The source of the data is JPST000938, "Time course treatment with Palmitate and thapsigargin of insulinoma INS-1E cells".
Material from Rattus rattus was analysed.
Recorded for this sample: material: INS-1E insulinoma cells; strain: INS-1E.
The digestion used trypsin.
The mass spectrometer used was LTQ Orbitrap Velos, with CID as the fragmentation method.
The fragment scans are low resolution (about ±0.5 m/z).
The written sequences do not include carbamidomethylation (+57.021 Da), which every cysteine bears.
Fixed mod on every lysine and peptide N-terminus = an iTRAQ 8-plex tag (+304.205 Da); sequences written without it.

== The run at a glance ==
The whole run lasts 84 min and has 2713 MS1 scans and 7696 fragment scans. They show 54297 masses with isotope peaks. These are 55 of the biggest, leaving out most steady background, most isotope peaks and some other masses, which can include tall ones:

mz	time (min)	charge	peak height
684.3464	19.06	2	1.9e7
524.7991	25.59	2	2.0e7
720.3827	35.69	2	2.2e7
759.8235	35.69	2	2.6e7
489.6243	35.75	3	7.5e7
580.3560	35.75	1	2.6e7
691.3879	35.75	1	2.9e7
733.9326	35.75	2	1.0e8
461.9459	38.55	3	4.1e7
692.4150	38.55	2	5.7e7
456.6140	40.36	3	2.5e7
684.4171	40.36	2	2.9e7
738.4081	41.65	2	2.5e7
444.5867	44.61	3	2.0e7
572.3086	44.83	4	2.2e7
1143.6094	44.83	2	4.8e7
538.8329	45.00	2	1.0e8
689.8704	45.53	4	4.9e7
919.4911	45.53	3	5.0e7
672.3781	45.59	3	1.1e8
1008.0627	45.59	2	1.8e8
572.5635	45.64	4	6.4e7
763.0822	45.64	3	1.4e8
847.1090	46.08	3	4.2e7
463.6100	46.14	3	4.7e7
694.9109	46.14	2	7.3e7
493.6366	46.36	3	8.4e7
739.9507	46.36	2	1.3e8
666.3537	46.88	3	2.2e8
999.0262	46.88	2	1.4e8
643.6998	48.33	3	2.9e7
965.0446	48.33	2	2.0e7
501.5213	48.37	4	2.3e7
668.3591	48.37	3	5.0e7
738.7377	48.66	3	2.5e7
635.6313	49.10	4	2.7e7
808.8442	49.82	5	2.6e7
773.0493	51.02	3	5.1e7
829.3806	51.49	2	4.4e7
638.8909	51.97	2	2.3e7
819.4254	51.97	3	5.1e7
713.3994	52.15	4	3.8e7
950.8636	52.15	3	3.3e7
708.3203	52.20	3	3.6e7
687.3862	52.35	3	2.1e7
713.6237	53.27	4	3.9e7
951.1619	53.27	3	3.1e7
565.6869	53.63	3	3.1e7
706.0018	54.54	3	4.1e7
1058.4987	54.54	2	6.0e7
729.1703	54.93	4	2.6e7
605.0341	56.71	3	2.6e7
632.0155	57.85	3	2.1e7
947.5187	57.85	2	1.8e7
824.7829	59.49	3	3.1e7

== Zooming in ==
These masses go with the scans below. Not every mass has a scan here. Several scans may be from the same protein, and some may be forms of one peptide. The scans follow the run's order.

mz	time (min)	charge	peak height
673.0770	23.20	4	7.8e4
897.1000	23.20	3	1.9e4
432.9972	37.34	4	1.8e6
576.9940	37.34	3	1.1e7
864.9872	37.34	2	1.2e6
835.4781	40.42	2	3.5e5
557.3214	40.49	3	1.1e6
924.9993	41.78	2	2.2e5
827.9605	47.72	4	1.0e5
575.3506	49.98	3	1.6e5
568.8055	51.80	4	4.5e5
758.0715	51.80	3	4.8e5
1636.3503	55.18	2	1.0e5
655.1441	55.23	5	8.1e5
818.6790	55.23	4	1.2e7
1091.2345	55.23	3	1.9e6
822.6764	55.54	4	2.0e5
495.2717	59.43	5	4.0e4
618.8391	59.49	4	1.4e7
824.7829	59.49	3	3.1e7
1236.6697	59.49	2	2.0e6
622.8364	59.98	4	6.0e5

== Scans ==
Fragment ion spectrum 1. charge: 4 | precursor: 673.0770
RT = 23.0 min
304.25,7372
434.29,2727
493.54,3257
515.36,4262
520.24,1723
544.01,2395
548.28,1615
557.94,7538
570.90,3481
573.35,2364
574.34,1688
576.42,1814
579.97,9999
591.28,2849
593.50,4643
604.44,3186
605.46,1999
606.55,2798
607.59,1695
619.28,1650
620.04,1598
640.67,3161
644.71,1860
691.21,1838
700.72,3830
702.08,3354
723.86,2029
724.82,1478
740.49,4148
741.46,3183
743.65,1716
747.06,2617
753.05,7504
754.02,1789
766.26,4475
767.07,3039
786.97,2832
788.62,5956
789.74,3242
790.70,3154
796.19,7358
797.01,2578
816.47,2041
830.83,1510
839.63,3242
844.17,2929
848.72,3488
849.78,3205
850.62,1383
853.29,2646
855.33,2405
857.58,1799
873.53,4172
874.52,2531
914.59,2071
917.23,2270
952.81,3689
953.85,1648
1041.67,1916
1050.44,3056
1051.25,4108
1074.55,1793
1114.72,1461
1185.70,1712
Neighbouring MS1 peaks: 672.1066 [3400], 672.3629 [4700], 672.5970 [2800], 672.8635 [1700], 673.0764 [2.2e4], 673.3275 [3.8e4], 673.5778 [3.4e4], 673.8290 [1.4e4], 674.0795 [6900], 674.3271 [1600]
Proposed peptide: ERPVAGAEACGEERGPQASEER (very high)
Protein: Centromere protein H (Cenph, F1M389, Rattus norvegicus)
Fragment ions: [(304.25, "y2"), (520.24, "y4"), (591.28, "y5"), (816.47, "y7"), (873.53, "y8"), (515.36, "y9^2"), (579.97, "y10^2"), (644.71, "y11^2"), (788.62, "y14^2"), (853.29, "y15^2"), (917.23, "y17^2"), (952.81, "y18^2"), (434.29, "b1"), (857.58, "b5"), (914.59, "b6"), (493.54, "b7^2"), (1114.72, "b8"), (557.94, "b8^2"), (1185.70, "b9"), (593.50, "b9^2"), (702.08, "b11^2"), (766.26, "b12^2"), (830.83, "b13^2"), (606.55, "b14^3"), (796.19, "b20^3"), (855.33, "y8-H2O"), (573.35, "b2-NH3 or y5-H2O"), (700.72, "y20^3 or b17^3"), (1050.44, "y20^2 or b17^2"), (874.52, "y8+i")]

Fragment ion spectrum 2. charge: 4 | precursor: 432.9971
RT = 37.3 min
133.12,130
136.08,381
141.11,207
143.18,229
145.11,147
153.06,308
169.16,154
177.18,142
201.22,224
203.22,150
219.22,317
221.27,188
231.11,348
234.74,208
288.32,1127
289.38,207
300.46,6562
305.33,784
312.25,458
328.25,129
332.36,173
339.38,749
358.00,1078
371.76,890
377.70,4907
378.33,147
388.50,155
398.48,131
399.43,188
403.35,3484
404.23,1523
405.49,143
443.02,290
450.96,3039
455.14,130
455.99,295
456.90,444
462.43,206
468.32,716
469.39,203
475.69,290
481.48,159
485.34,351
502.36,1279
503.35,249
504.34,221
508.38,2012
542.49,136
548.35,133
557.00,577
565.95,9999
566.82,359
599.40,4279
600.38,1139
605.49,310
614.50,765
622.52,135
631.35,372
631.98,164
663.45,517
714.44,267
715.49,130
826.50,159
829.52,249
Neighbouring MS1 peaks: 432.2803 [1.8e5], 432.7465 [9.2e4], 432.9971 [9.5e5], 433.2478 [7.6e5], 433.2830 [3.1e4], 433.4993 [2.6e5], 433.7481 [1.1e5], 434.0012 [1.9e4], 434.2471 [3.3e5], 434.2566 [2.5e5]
Proposed peptide: YKDDPVDLR (very high)
Protein: Thyroid hormone receptor-associated protein 3 (Thrap3, Q5M7V8, Rattus norvegicus)
Fragment ions: [(288.32, "y2"), (403.35, "y3"), (502.36, "y4"), (599.40, "y5"), (300.46, "y5^2"), (714.44, "y6"), (358.00, "y6^2"), (829.52, "y7"), (631.35, "y8^2"), (468.32, "b1"), (450.96, "b2^2"), (508.38, "b3^2"), (565.95, "b4^2"), (614.50, "b5^2"), (485.34, "y4-NH3"), (136.08, "immonium Y"), (469.39, "b1+i"), (503.35, "y4+i"), (600.38, "y5+i"), (715.49, "y6+i")]

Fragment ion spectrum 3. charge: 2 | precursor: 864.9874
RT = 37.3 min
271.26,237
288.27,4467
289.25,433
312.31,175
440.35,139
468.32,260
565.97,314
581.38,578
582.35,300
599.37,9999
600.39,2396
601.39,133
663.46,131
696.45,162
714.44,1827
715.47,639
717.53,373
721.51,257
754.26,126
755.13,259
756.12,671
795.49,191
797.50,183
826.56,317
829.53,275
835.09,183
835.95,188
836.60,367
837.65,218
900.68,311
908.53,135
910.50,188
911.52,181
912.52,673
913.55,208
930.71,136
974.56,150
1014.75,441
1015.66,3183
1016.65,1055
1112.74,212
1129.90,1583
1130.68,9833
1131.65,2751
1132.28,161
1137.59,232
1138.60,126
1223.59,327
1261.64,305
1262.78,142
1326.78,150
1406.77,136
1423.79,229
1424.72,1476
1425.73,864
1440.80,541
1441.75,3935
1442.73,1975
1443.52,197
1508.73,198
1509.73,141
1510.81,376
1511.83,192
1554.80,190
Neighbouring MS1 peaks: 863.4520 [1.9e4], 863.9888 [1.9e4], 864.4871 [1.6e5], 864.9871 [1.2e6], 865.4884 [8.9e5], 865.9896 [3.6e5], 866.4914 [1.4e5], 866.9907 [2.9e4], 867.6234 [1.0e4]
The same neutral mass as scan 2, in a different charge state and at about the same time. Recurring here: scan 2's b1, b4^2, y2, y5, y6 and y7.
Proposed peptide: YKDDPVDLR (very high)
Protein: Thyroid hormone receptor-associated protein 3 (Thrap3, Q5M7V8, Rattus norvegicus)
Fragment ions: [(288.27, "y2"), (599.37, "y5"), (714.44, "y6"), (829.53, "y7"), (1261.64, "y8"), (468.32, "b1"), (900.68, "b2"), (1015.66, "b3"), (1130.68, "b4"), (565.97, "b4^2"), (1326.78, "b6"), (1441.75, "b7"), (721.51, "b7^2"), (271.26, "y2-NH3"), (581.38, "y5-H2O"), (696.45, "y6-H2O"), (1112.74, "b4-H2O"), (1423.79, "b7-H2O"), (1424.72, "b7-NH3"), (440.35, "a1"), (600.39, "y5+i"), (715.47, "y6+i"), (1016.65, "b3+i"), (1131.65, "b4+i"), (1262.78, "y8+i"), (1425.73, "b7-NH3+i"), (1442.73, "b7+i")]

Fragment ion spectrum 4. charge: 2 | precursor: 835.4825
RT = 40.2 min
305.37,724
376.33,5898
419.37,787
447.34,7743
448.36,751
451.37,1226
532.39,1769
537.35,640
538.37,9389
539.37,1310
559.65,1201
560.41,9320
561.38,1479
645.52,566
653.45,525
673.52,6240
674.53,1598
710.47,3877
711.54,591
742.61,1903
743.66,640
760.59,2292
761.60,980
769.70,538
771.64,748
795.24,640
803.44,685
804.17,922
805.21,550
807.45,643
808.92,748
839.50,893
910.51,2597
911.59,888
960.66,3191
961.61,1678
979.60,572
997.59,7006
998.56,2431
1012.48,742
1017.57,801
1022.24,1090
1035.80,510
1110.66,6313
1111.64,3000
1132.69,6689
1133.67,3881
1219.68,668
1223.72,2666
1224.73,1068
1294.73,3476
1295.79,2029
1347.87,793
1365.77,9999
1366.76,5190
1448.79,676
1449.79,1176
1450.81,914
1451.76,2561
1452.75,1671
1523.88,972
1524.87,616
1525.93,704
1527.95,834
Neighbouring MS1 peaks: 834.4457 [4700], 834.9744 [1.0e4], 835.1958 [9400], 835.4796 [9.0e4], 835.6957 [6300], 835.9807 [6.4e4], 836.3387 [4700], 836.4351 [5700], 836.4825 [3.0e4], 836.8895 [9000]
Proposed peptide: AAIISAEGDSK (very high)
Protein: Prohibitin 1 (Phb1, P67779, Rattus norvegicus)
Fragment ions: [(451.37, "y1"), (538.37, "y2"), (653.45, "y3"), (710.47, "y4"), (839.50, "y5"), (910.51, "y6"), (997.59, "y7"), (1110.66, "y8"), (1223.72, "y9"), (1294.73, "y10"), (376.33, "b1"), (447.34, "b2"), (560.41, "b3"), (673.52, "b4"), (760.59, "b5"), (960.66, "b7"), (1017.57, "b8"), (1132.69, "b9"), (1219.68, "b10"), (979.60, "y7-H2O"), (742.61, "b5-H2O"), (419.37, "a2"), (532.39, "a3"), (645.52, "a4"), (448.36, "b2+i"), (539.37, "y2+i"), (561.38, "b3+i"), (674.53, "b4+i"), (711.54, "y4+i"), (743.66, "b5-H2O+i"), (761.60, "b5+i"), (911.59, "y6+i"), (961.61, "b7+i"), (998.56, "y7+i"), (1111.64, "y8+i"), (1133.67, "b9+i"), (1224.73, "y9+i"), (1295.79, "y10+i")]

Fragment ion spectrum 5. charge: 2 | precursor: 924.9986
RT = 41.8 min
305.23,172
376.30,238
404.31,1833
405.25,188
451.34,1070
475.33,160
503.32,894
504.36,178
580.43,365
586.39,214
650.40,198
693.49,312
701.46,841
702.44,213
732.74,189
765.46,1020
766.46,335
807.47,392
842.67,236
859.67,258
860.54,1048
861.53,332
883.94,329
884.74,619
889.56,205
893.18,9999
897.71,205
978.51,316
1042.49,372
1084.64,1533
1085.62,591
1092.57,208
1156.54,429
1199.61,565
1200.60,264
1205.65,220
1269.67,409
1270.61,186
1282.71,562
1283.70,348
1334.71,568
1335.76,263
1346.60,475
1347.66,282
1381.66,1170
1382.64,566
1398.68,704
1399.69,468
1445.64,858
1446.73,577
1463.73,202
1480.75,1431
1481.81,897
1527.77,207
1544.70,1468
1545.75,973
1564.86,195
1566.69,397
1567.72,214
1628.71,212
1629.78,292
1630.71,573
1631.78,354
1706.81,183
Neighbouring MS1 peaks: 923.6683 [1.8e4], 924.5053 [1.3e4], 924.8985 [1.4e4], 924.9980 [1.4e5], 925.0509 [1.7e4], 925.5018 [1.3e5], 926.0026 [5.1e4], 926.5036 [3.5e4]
Proposed peptide: VVM[Oxidation]DYNNLEK (very high)
Protein: Purine nucleoside phosphorylase (Pnp, P85973, Rattus norvegicus)
Fragment ions: [(451.34, "y1"), (580.43, "y2"), (693.49, "y3"), (807.47, "y4"), (1084.64, "y6"), (1199.61, "y7"), (1346.60, "y8"), (1445.64, "y9"), (404.31, "b1"), (503.32, "b2"), (650.40, "b3"), (765.46, "b4"), (1042.49, "b6"), (1156.54, "b7"), (1269.67, "b8"), (1398.68, "b9"), (1381.66, "b9-NH3"), (376.30, "a1"), (475.33, "a2"), (405.25, "b1+i"), (504.36, "b2+i"), (766.46, "b4+i"), (1085.62, "y6+i"), (1200.60, "y7+i"), (1270.61, "b8+i"), (1347.66, "y8+i"), (1382.64, "b9-NH3+i"), (1399.69, "b9+i"), (1446.73, "y9+i")]

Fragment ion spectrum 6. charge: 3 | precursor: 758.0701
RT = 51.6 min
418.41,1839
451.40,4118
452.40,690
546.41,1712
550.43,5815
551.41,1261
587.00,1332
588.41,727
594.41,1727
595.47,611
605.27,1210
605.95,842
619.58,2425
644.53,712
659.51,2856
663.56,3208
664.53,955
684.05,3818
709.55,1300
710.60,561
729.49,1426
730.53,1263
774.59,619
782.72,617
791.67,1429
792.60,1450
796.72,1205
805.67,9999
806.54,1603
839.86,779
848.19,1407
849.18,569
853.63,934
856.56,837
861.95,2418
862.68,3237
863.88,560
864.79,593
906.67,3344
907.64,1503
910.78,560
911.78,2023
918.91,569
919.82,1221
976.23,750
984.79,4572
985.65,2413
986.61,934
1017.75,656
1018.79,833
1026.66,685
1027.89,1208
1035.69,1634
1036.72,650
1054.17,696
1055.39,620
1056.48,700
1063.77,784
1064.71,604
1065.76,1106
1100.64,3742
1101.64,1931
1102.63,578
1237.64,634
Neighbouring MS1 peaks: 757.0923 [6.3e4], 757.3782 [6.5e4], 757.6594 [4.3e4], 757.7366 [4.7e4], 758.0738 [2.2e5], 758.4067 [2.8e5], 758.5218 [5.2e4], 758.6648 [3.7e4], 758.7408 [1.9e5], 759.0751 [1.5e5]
Proposed peptide: LQYFEDHENEIVK (very high)
Protein: IQ motif containing GTPase activating protein 2 (Iqgap2, A0A8I6AM38, Rattus norvegicus)
Fragment ions: [(451.40, "y1"), (550.43, "y2"), (663.56, "y3"), (792.60, "y4"), (906.67, "y5"), (1035.69, "y6"), (587.00, "y7^2"), (644.53, "y8^2"), (782.72, "y10^2"), (418.41, "b1"), (546.41, "b2"), (709.55, "b3"), (856.56, "b4"), (1100.64, "b6"), (1237.64, "b7"), (619.58, "b7^2"), (684.05, "b8^2"), (805.67, "b10^2"), (861.95, "b11^2"), (911.78, "b12^2"), (774.59, "y4-H2O"), (1017.75, "y6-H2O"), (452.40, "y1+i"), (551.41, "y2+i"), (664.53, "y3+i"), (710.60, "b3+i"), (907.64, "y5+i"), (1036.72, "y6+i"), (1101.64, "b6+i")]

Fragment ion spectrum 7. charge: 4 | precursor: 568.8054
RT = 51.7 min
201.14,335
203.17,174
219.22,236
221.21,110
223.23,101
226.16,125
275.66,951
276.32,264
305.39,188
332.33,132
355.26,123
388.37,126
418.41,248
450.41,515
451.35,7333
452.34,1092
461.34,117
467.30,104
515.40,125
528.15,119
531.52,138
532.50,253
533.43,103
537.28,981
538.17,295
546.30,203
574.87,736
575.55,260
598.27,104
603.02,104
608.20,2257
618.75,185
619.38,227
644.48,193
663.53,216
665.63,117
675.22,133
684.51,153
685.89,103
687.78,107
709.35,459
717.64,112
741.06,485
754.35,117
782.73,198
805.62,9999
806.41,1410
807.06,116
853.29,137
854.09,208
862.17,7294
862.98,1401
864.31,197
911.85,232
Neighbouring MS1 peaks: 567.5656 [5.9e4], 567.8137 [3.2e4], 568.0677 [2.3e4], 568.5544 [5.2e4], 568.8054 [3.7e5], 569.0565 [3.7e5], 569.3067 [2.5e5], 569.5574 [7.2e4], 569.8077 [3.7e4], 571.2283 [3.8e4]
The same neutral mass as scan 6, at another charge and at about the same time. The peaks in common include that scan's b1, b2, b3, b10^2, b11^2, b12^2, y1 and y3.
Proposed peptide: LQYFEDHENEIVK (very high)
Protein: IQ motif containing GTPase activating protein 2 (Iqgap2, A0A8I6AM38, Rattus norvegicus)
Fragment ions: [(451.35, "y1"), (275.66, "y2^2"), (663.53, "y3"), (418.41, "b1"), (546.30, "b2"), (709.35, "b3"), (741.06, "b9^2"), (805.62, "b10^2"), (862.17, "b11^2"), (911.85, "b12^2"), (532.50, "y2-H2O"), (452.34, "y1+i"), (533.43, "y2-H2O+i")]

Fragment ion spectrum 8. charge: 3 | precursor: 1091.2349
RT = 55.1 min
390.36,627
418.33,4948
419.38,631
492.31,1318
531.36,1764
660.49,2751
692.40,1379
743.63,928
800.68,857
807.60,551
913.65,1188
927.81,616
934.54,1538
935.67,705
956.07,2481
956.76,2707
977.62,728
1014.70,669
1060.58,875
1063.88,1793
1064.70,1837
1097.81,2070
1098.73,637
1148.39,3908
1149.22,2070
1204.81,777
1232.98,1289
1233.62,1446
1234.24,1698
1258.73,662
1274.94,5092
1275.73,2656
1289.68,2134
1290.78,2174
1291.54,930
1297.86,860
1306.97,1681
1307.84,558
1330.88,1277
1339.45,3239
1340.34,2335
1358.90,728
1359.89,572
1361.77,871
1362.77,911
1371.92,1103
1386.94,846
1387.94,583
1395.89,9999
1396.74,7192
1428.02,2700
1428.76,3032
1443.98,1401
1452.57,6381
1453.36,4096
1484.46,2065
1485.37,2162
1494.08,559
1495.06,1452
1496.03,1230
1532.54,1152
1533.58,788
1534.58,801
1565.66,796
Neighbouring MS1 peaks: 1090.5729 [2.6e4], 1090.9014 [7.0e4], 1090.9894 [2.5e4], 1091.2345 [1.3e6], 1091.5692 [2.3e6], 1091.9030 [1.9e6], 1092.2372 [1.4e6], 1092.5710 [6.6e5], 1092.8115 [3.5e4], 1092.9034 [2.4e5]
Proposed peptide: ILEM[Oxidation]GITGPEGHALSRPEELEAEAVFR (very high)
Protein: Dihydropyrimidinase-related protein 1 (Crmp1, Q62950, Rattus norvegicus)
Fragment ions: [(492.31, "y4"), (692.40, "y6"), (934.54, "y8"), (1289.68, "y11"), (956.07, "y17^2"), (1097.81, "y20^2"), (1148.39, "y21^2"), (1233.62, "y23^2"), (1306.97, "y24^2"), (1428.02, "y26^2"), (418.33, "b1"), (531.36, "b2"), (660.49, "b3"), (807.60, "b4"), (977.62, "b6"), (1361.77, "b10"), (1290.78, "b21^2"), (1428.76, "y12-NH3"), (1297.86, "y24-H2O^2"), (390.36, "a1"), (419.38, "b1+i"), (935.67, "y8+i")]

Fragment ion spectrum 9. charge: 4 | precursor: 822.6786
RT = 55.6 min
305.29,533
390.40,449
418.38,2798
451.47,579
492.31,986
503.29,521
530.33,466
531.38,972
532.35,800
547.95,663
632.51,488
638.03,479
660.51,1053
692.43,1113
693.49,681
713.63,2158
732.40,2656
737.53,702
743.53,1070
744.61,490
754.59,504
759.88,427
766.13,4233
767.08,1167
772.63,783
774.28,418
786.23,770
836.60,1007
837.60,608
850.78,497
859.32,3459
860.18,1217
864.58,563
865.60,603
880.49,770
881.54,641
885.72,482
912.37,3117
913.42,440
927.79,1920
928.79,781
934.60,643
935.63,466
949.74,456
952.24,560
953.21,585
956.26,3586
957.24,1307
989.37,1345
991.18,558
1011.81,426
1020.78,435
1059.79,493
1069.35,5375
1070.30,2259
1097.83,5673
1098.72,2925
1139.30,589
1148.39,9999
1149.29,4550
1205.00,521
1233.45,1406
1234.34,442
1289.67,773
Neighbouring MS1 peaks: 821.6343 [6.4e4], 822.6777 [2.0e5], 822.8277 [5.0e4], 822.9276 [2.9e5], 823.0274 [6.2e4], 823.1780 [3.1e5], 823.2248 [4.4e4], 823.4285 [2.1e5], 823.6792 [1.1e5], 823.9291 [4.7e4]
Against scan 8, the neutral mass is about 16.00 Da heavier. Shared peaks include scan 8's y4, y6, y8, y11, y17^2, y20^2, y21^2 and y23^2.
Proposed peptide: ILEM[Dioxidation]GITGPEGHALSRPEELEAEAVFR (high)
Protein: Dihydropyrimidinase-related protein 1 (Crmp1, Q62950, Rattus norvegicus)
Fragment ions: [(492.31, "y4"), (692.43, "y6"), (934.60, "y8"), (1289.67, "y11"), (859.32, "y15^2"), (927.79, "y16^2"), (956.26, "y17^2"), (1020.78, "y18^2"), (1069.35, "y19^2"), (1097.83, "y20^2"), (732.40, "y20^3"), (1148.39, "y21^2"), (766.13, "y21^3"), (1233.45, "y23^2"), (418.38, "b1"), (531.38, "b2"), (660.51, "b3"), (880.49, "b5"), (305.29, "y2-NH3"), (390.40, "a1"), (632.51, "a3"), (935.63, "y8+i")]

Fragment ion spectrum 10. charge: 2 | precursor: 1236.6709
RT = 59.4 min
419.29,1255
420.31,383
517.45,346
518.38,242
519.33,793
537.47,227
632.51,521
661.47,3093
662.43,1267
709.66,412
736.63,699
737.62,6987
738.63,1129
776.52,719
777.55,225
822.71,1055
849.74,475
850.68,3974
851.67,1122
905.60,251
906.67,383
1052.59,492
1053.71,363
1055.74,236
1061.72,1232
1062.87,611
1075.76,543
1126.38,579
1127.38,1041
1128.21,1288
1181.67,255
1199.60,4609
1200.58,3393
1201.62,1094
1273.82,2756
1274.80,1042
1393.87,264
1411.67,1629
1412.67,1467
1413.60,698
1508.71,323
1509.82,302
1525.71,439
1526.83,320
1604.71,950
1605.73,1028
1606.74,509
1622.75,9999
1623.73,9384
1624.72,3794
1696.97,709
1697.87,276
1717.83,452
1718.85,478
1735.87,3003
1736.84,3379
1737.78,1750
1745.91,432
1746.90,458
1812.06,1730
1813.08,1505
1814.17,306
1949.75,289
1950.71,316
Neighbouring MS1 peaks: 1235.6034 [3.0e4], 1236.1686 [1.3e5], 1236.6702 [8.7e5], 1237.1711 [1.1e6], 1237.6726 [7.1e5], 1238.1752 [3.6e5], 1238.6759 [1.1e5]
Proposed peptide: KIPNPDFFEDLEPFR (very high)
Protein: Calnexin (Canx, P35565, Rattus norvegicus)
Fragment ions: [(419.29, "y3"), (661.47, "y5"), (776.52, "y6"), (905.60, "y7"), (1052.59, "y8"), (1199.60, "y9"), (1411.67, "y11"), (1525.71, "y12"), (1622.75, "y13"), (1735.87, "y14"), (737.62, "b1"), (850.68, "b2"), (1061.72, "b4"), (1273.82, "b6"), (1696.97, "b9"), (1812.06, "b10"), (906.67, "b10^2"), (1181.67, "y9-H2O"), (1508.71, "y12-NH3"), (1604.71, "y13-H2O"), (1605.73, "y13-NH3"), (1717.83, "y14-H2O"), (709.66, "a1"), (822.71, "a2"), (420.31, "y3+i"), (662.43, "y5+i"), (738.63, "b1+i"), (777.55, "y6+i"), (851.67, "b2+i"), (1053.71, "y8+i"), (1062.87, "b4+i"), (1200.58, "y9+i"), (1274.80, "b6+i"), (1412.67, "y11+i"), (1509.82, "y12-NH3+i"), (1526.83, "y12+i"), (1606.74, "y13-NH3+i"), (1623.73, "y13+i"), (1697.87, "b9+i"), (1736.84, "y14+i"), (1813.08, "b10+i")]

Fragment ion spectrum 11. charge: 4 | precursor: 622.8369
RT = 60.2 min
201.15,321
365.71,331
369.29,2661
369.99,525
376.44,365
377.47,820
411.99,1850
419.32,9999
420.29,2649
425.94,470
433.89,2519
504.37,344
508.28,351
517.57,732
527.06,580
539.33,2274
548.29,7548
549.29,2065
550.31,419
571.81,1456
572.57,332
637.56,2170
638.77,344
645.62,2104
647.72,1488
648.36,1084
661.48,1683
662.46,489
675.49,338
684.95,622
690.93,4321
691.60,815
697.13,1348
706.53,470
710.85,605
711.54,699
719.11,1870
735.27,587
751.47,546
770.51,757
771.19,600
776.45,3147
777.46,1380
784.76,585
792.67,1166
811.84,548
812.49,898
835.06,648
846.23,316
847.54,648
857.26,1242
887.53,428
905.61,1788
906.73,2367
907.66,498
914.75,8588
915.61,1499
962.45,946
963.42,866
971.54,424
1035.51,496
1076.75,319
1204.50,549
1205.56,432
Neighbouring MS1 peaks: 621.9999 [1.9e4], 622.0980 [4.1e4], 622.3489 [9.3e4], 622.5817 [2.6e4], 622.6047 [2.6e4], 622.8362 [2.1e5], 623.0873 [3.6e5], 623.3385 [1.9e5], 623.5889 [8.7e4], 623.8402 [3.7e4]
Compared with scan 10, the neutral mass is about 15.99 Da heavier. Shared peaks include scan 10's y3, y5 and y6. Moved by the same mass, divided by the ion's charge: scan 10's b10^2 to 914.75.
Proposed peptide: KIP[Oxidation]NPDFFEDLEPFR (moderate)
Protein: Calnexin (Canx, P35565, Rattus norvegicus), if the peptide is right
Fragment ions: [(419.32, "y3"), (548.29, "y4"), (661.48, "y5"), (776.45, "y6"), (527.06, "y8^2"), (706.53, "y11^2"), (369.29, "b1^2"), (425.94, "b2^2"), (539.33, "b4^2"), (645.62, "b6^2"), (719.11, "b7^2"), (792.67, "b8^2"), (857.26, "b9^2"), (914.75, "b10^2"), (887.53, "y7-H2O"), (905.61, "y7 or b10-H2O^2"), (420.29, "y3+i"), (549.29, "y4+i"), (662.46, "y5+i"), (777.46, "y6+i")]

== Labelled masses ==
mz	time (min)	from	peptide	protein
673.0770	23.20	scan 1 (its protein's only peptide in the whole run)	ERPVAGAEACGEERGPQASEER	Cenph (rests on one peptide)
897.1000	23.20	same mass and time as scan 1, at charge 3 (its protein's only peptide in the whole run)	ERPVAGAEACGEERGPQASEER	Cenph (rests on one peptide)
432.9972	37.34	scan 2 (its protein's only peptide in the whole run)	YKDDPVDLR	Thrap3 (rests on one peptide)
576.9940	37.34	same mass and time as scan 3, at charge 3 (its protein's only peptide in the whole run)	YKDDPVDLR	Thrap3 (rests on one peptide)
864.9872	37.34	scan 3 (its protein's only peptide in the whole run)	YKDDPVDLR	Thrap3 (rests on one peptide)
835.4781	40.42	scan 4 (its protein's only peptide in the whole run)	AAIISAEGDSK	Phb1 (rests on one peptide)
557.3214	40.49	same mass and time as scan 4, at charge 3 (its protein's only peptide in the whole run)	AAIISAEGDSK	Phb1 (rests on one peptide)
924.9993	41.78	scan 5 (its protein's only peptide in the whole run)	VVM[Oxidation]DYNNLEK	Pnp (rests on one peptide)
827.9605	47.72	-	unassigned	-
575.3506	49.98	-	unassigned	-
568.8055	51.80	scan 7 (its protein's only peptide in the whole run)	LQYFEDHENEIVK	Iqgap2 (rests on one peptide)
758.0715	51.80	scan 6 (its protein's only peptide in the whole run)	LQYFEDHENEIVK	Iqgap2 (rests on one peptide)
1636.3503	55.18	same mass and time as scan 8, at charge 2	ILEM[Oxidation]GITGPEGHALSRPEELEAEAVFR	Crmp1
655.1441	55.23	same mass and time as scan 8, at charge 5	ILEM[Oxidation]GITGPEGHALSRPEELEAEAVFR	Crmp1
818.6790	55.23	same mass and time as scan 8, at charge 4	ILEM[Oxidation]GITGPEGHALSRPEELEAEAVFR	Crmp1
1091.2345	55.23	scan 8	ILEM[Oxidation]GITGPEGHALSRPEELEAEAVFR	Crmp1
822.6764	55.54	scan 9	ILEM[Dioxidation]GITGPEGHALSRPEELEAEAVFR	Crmp1
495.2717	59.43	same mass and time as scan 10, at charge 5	KIPNPDFFEDLEPFR	Canx
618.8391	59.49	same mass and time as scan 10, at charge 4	KIPNPDFFEDLEPFR	Canx
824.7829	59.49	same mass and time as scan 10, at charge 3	KIPNPDFFEDLEPFR	Canx
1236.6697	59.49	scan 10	KIPNPDFFEDLEPFR	Canx
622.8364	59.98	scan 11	KIP[Oxidation]NPDFFEDLEPFR (uncertain)	Canx, if the peptide is right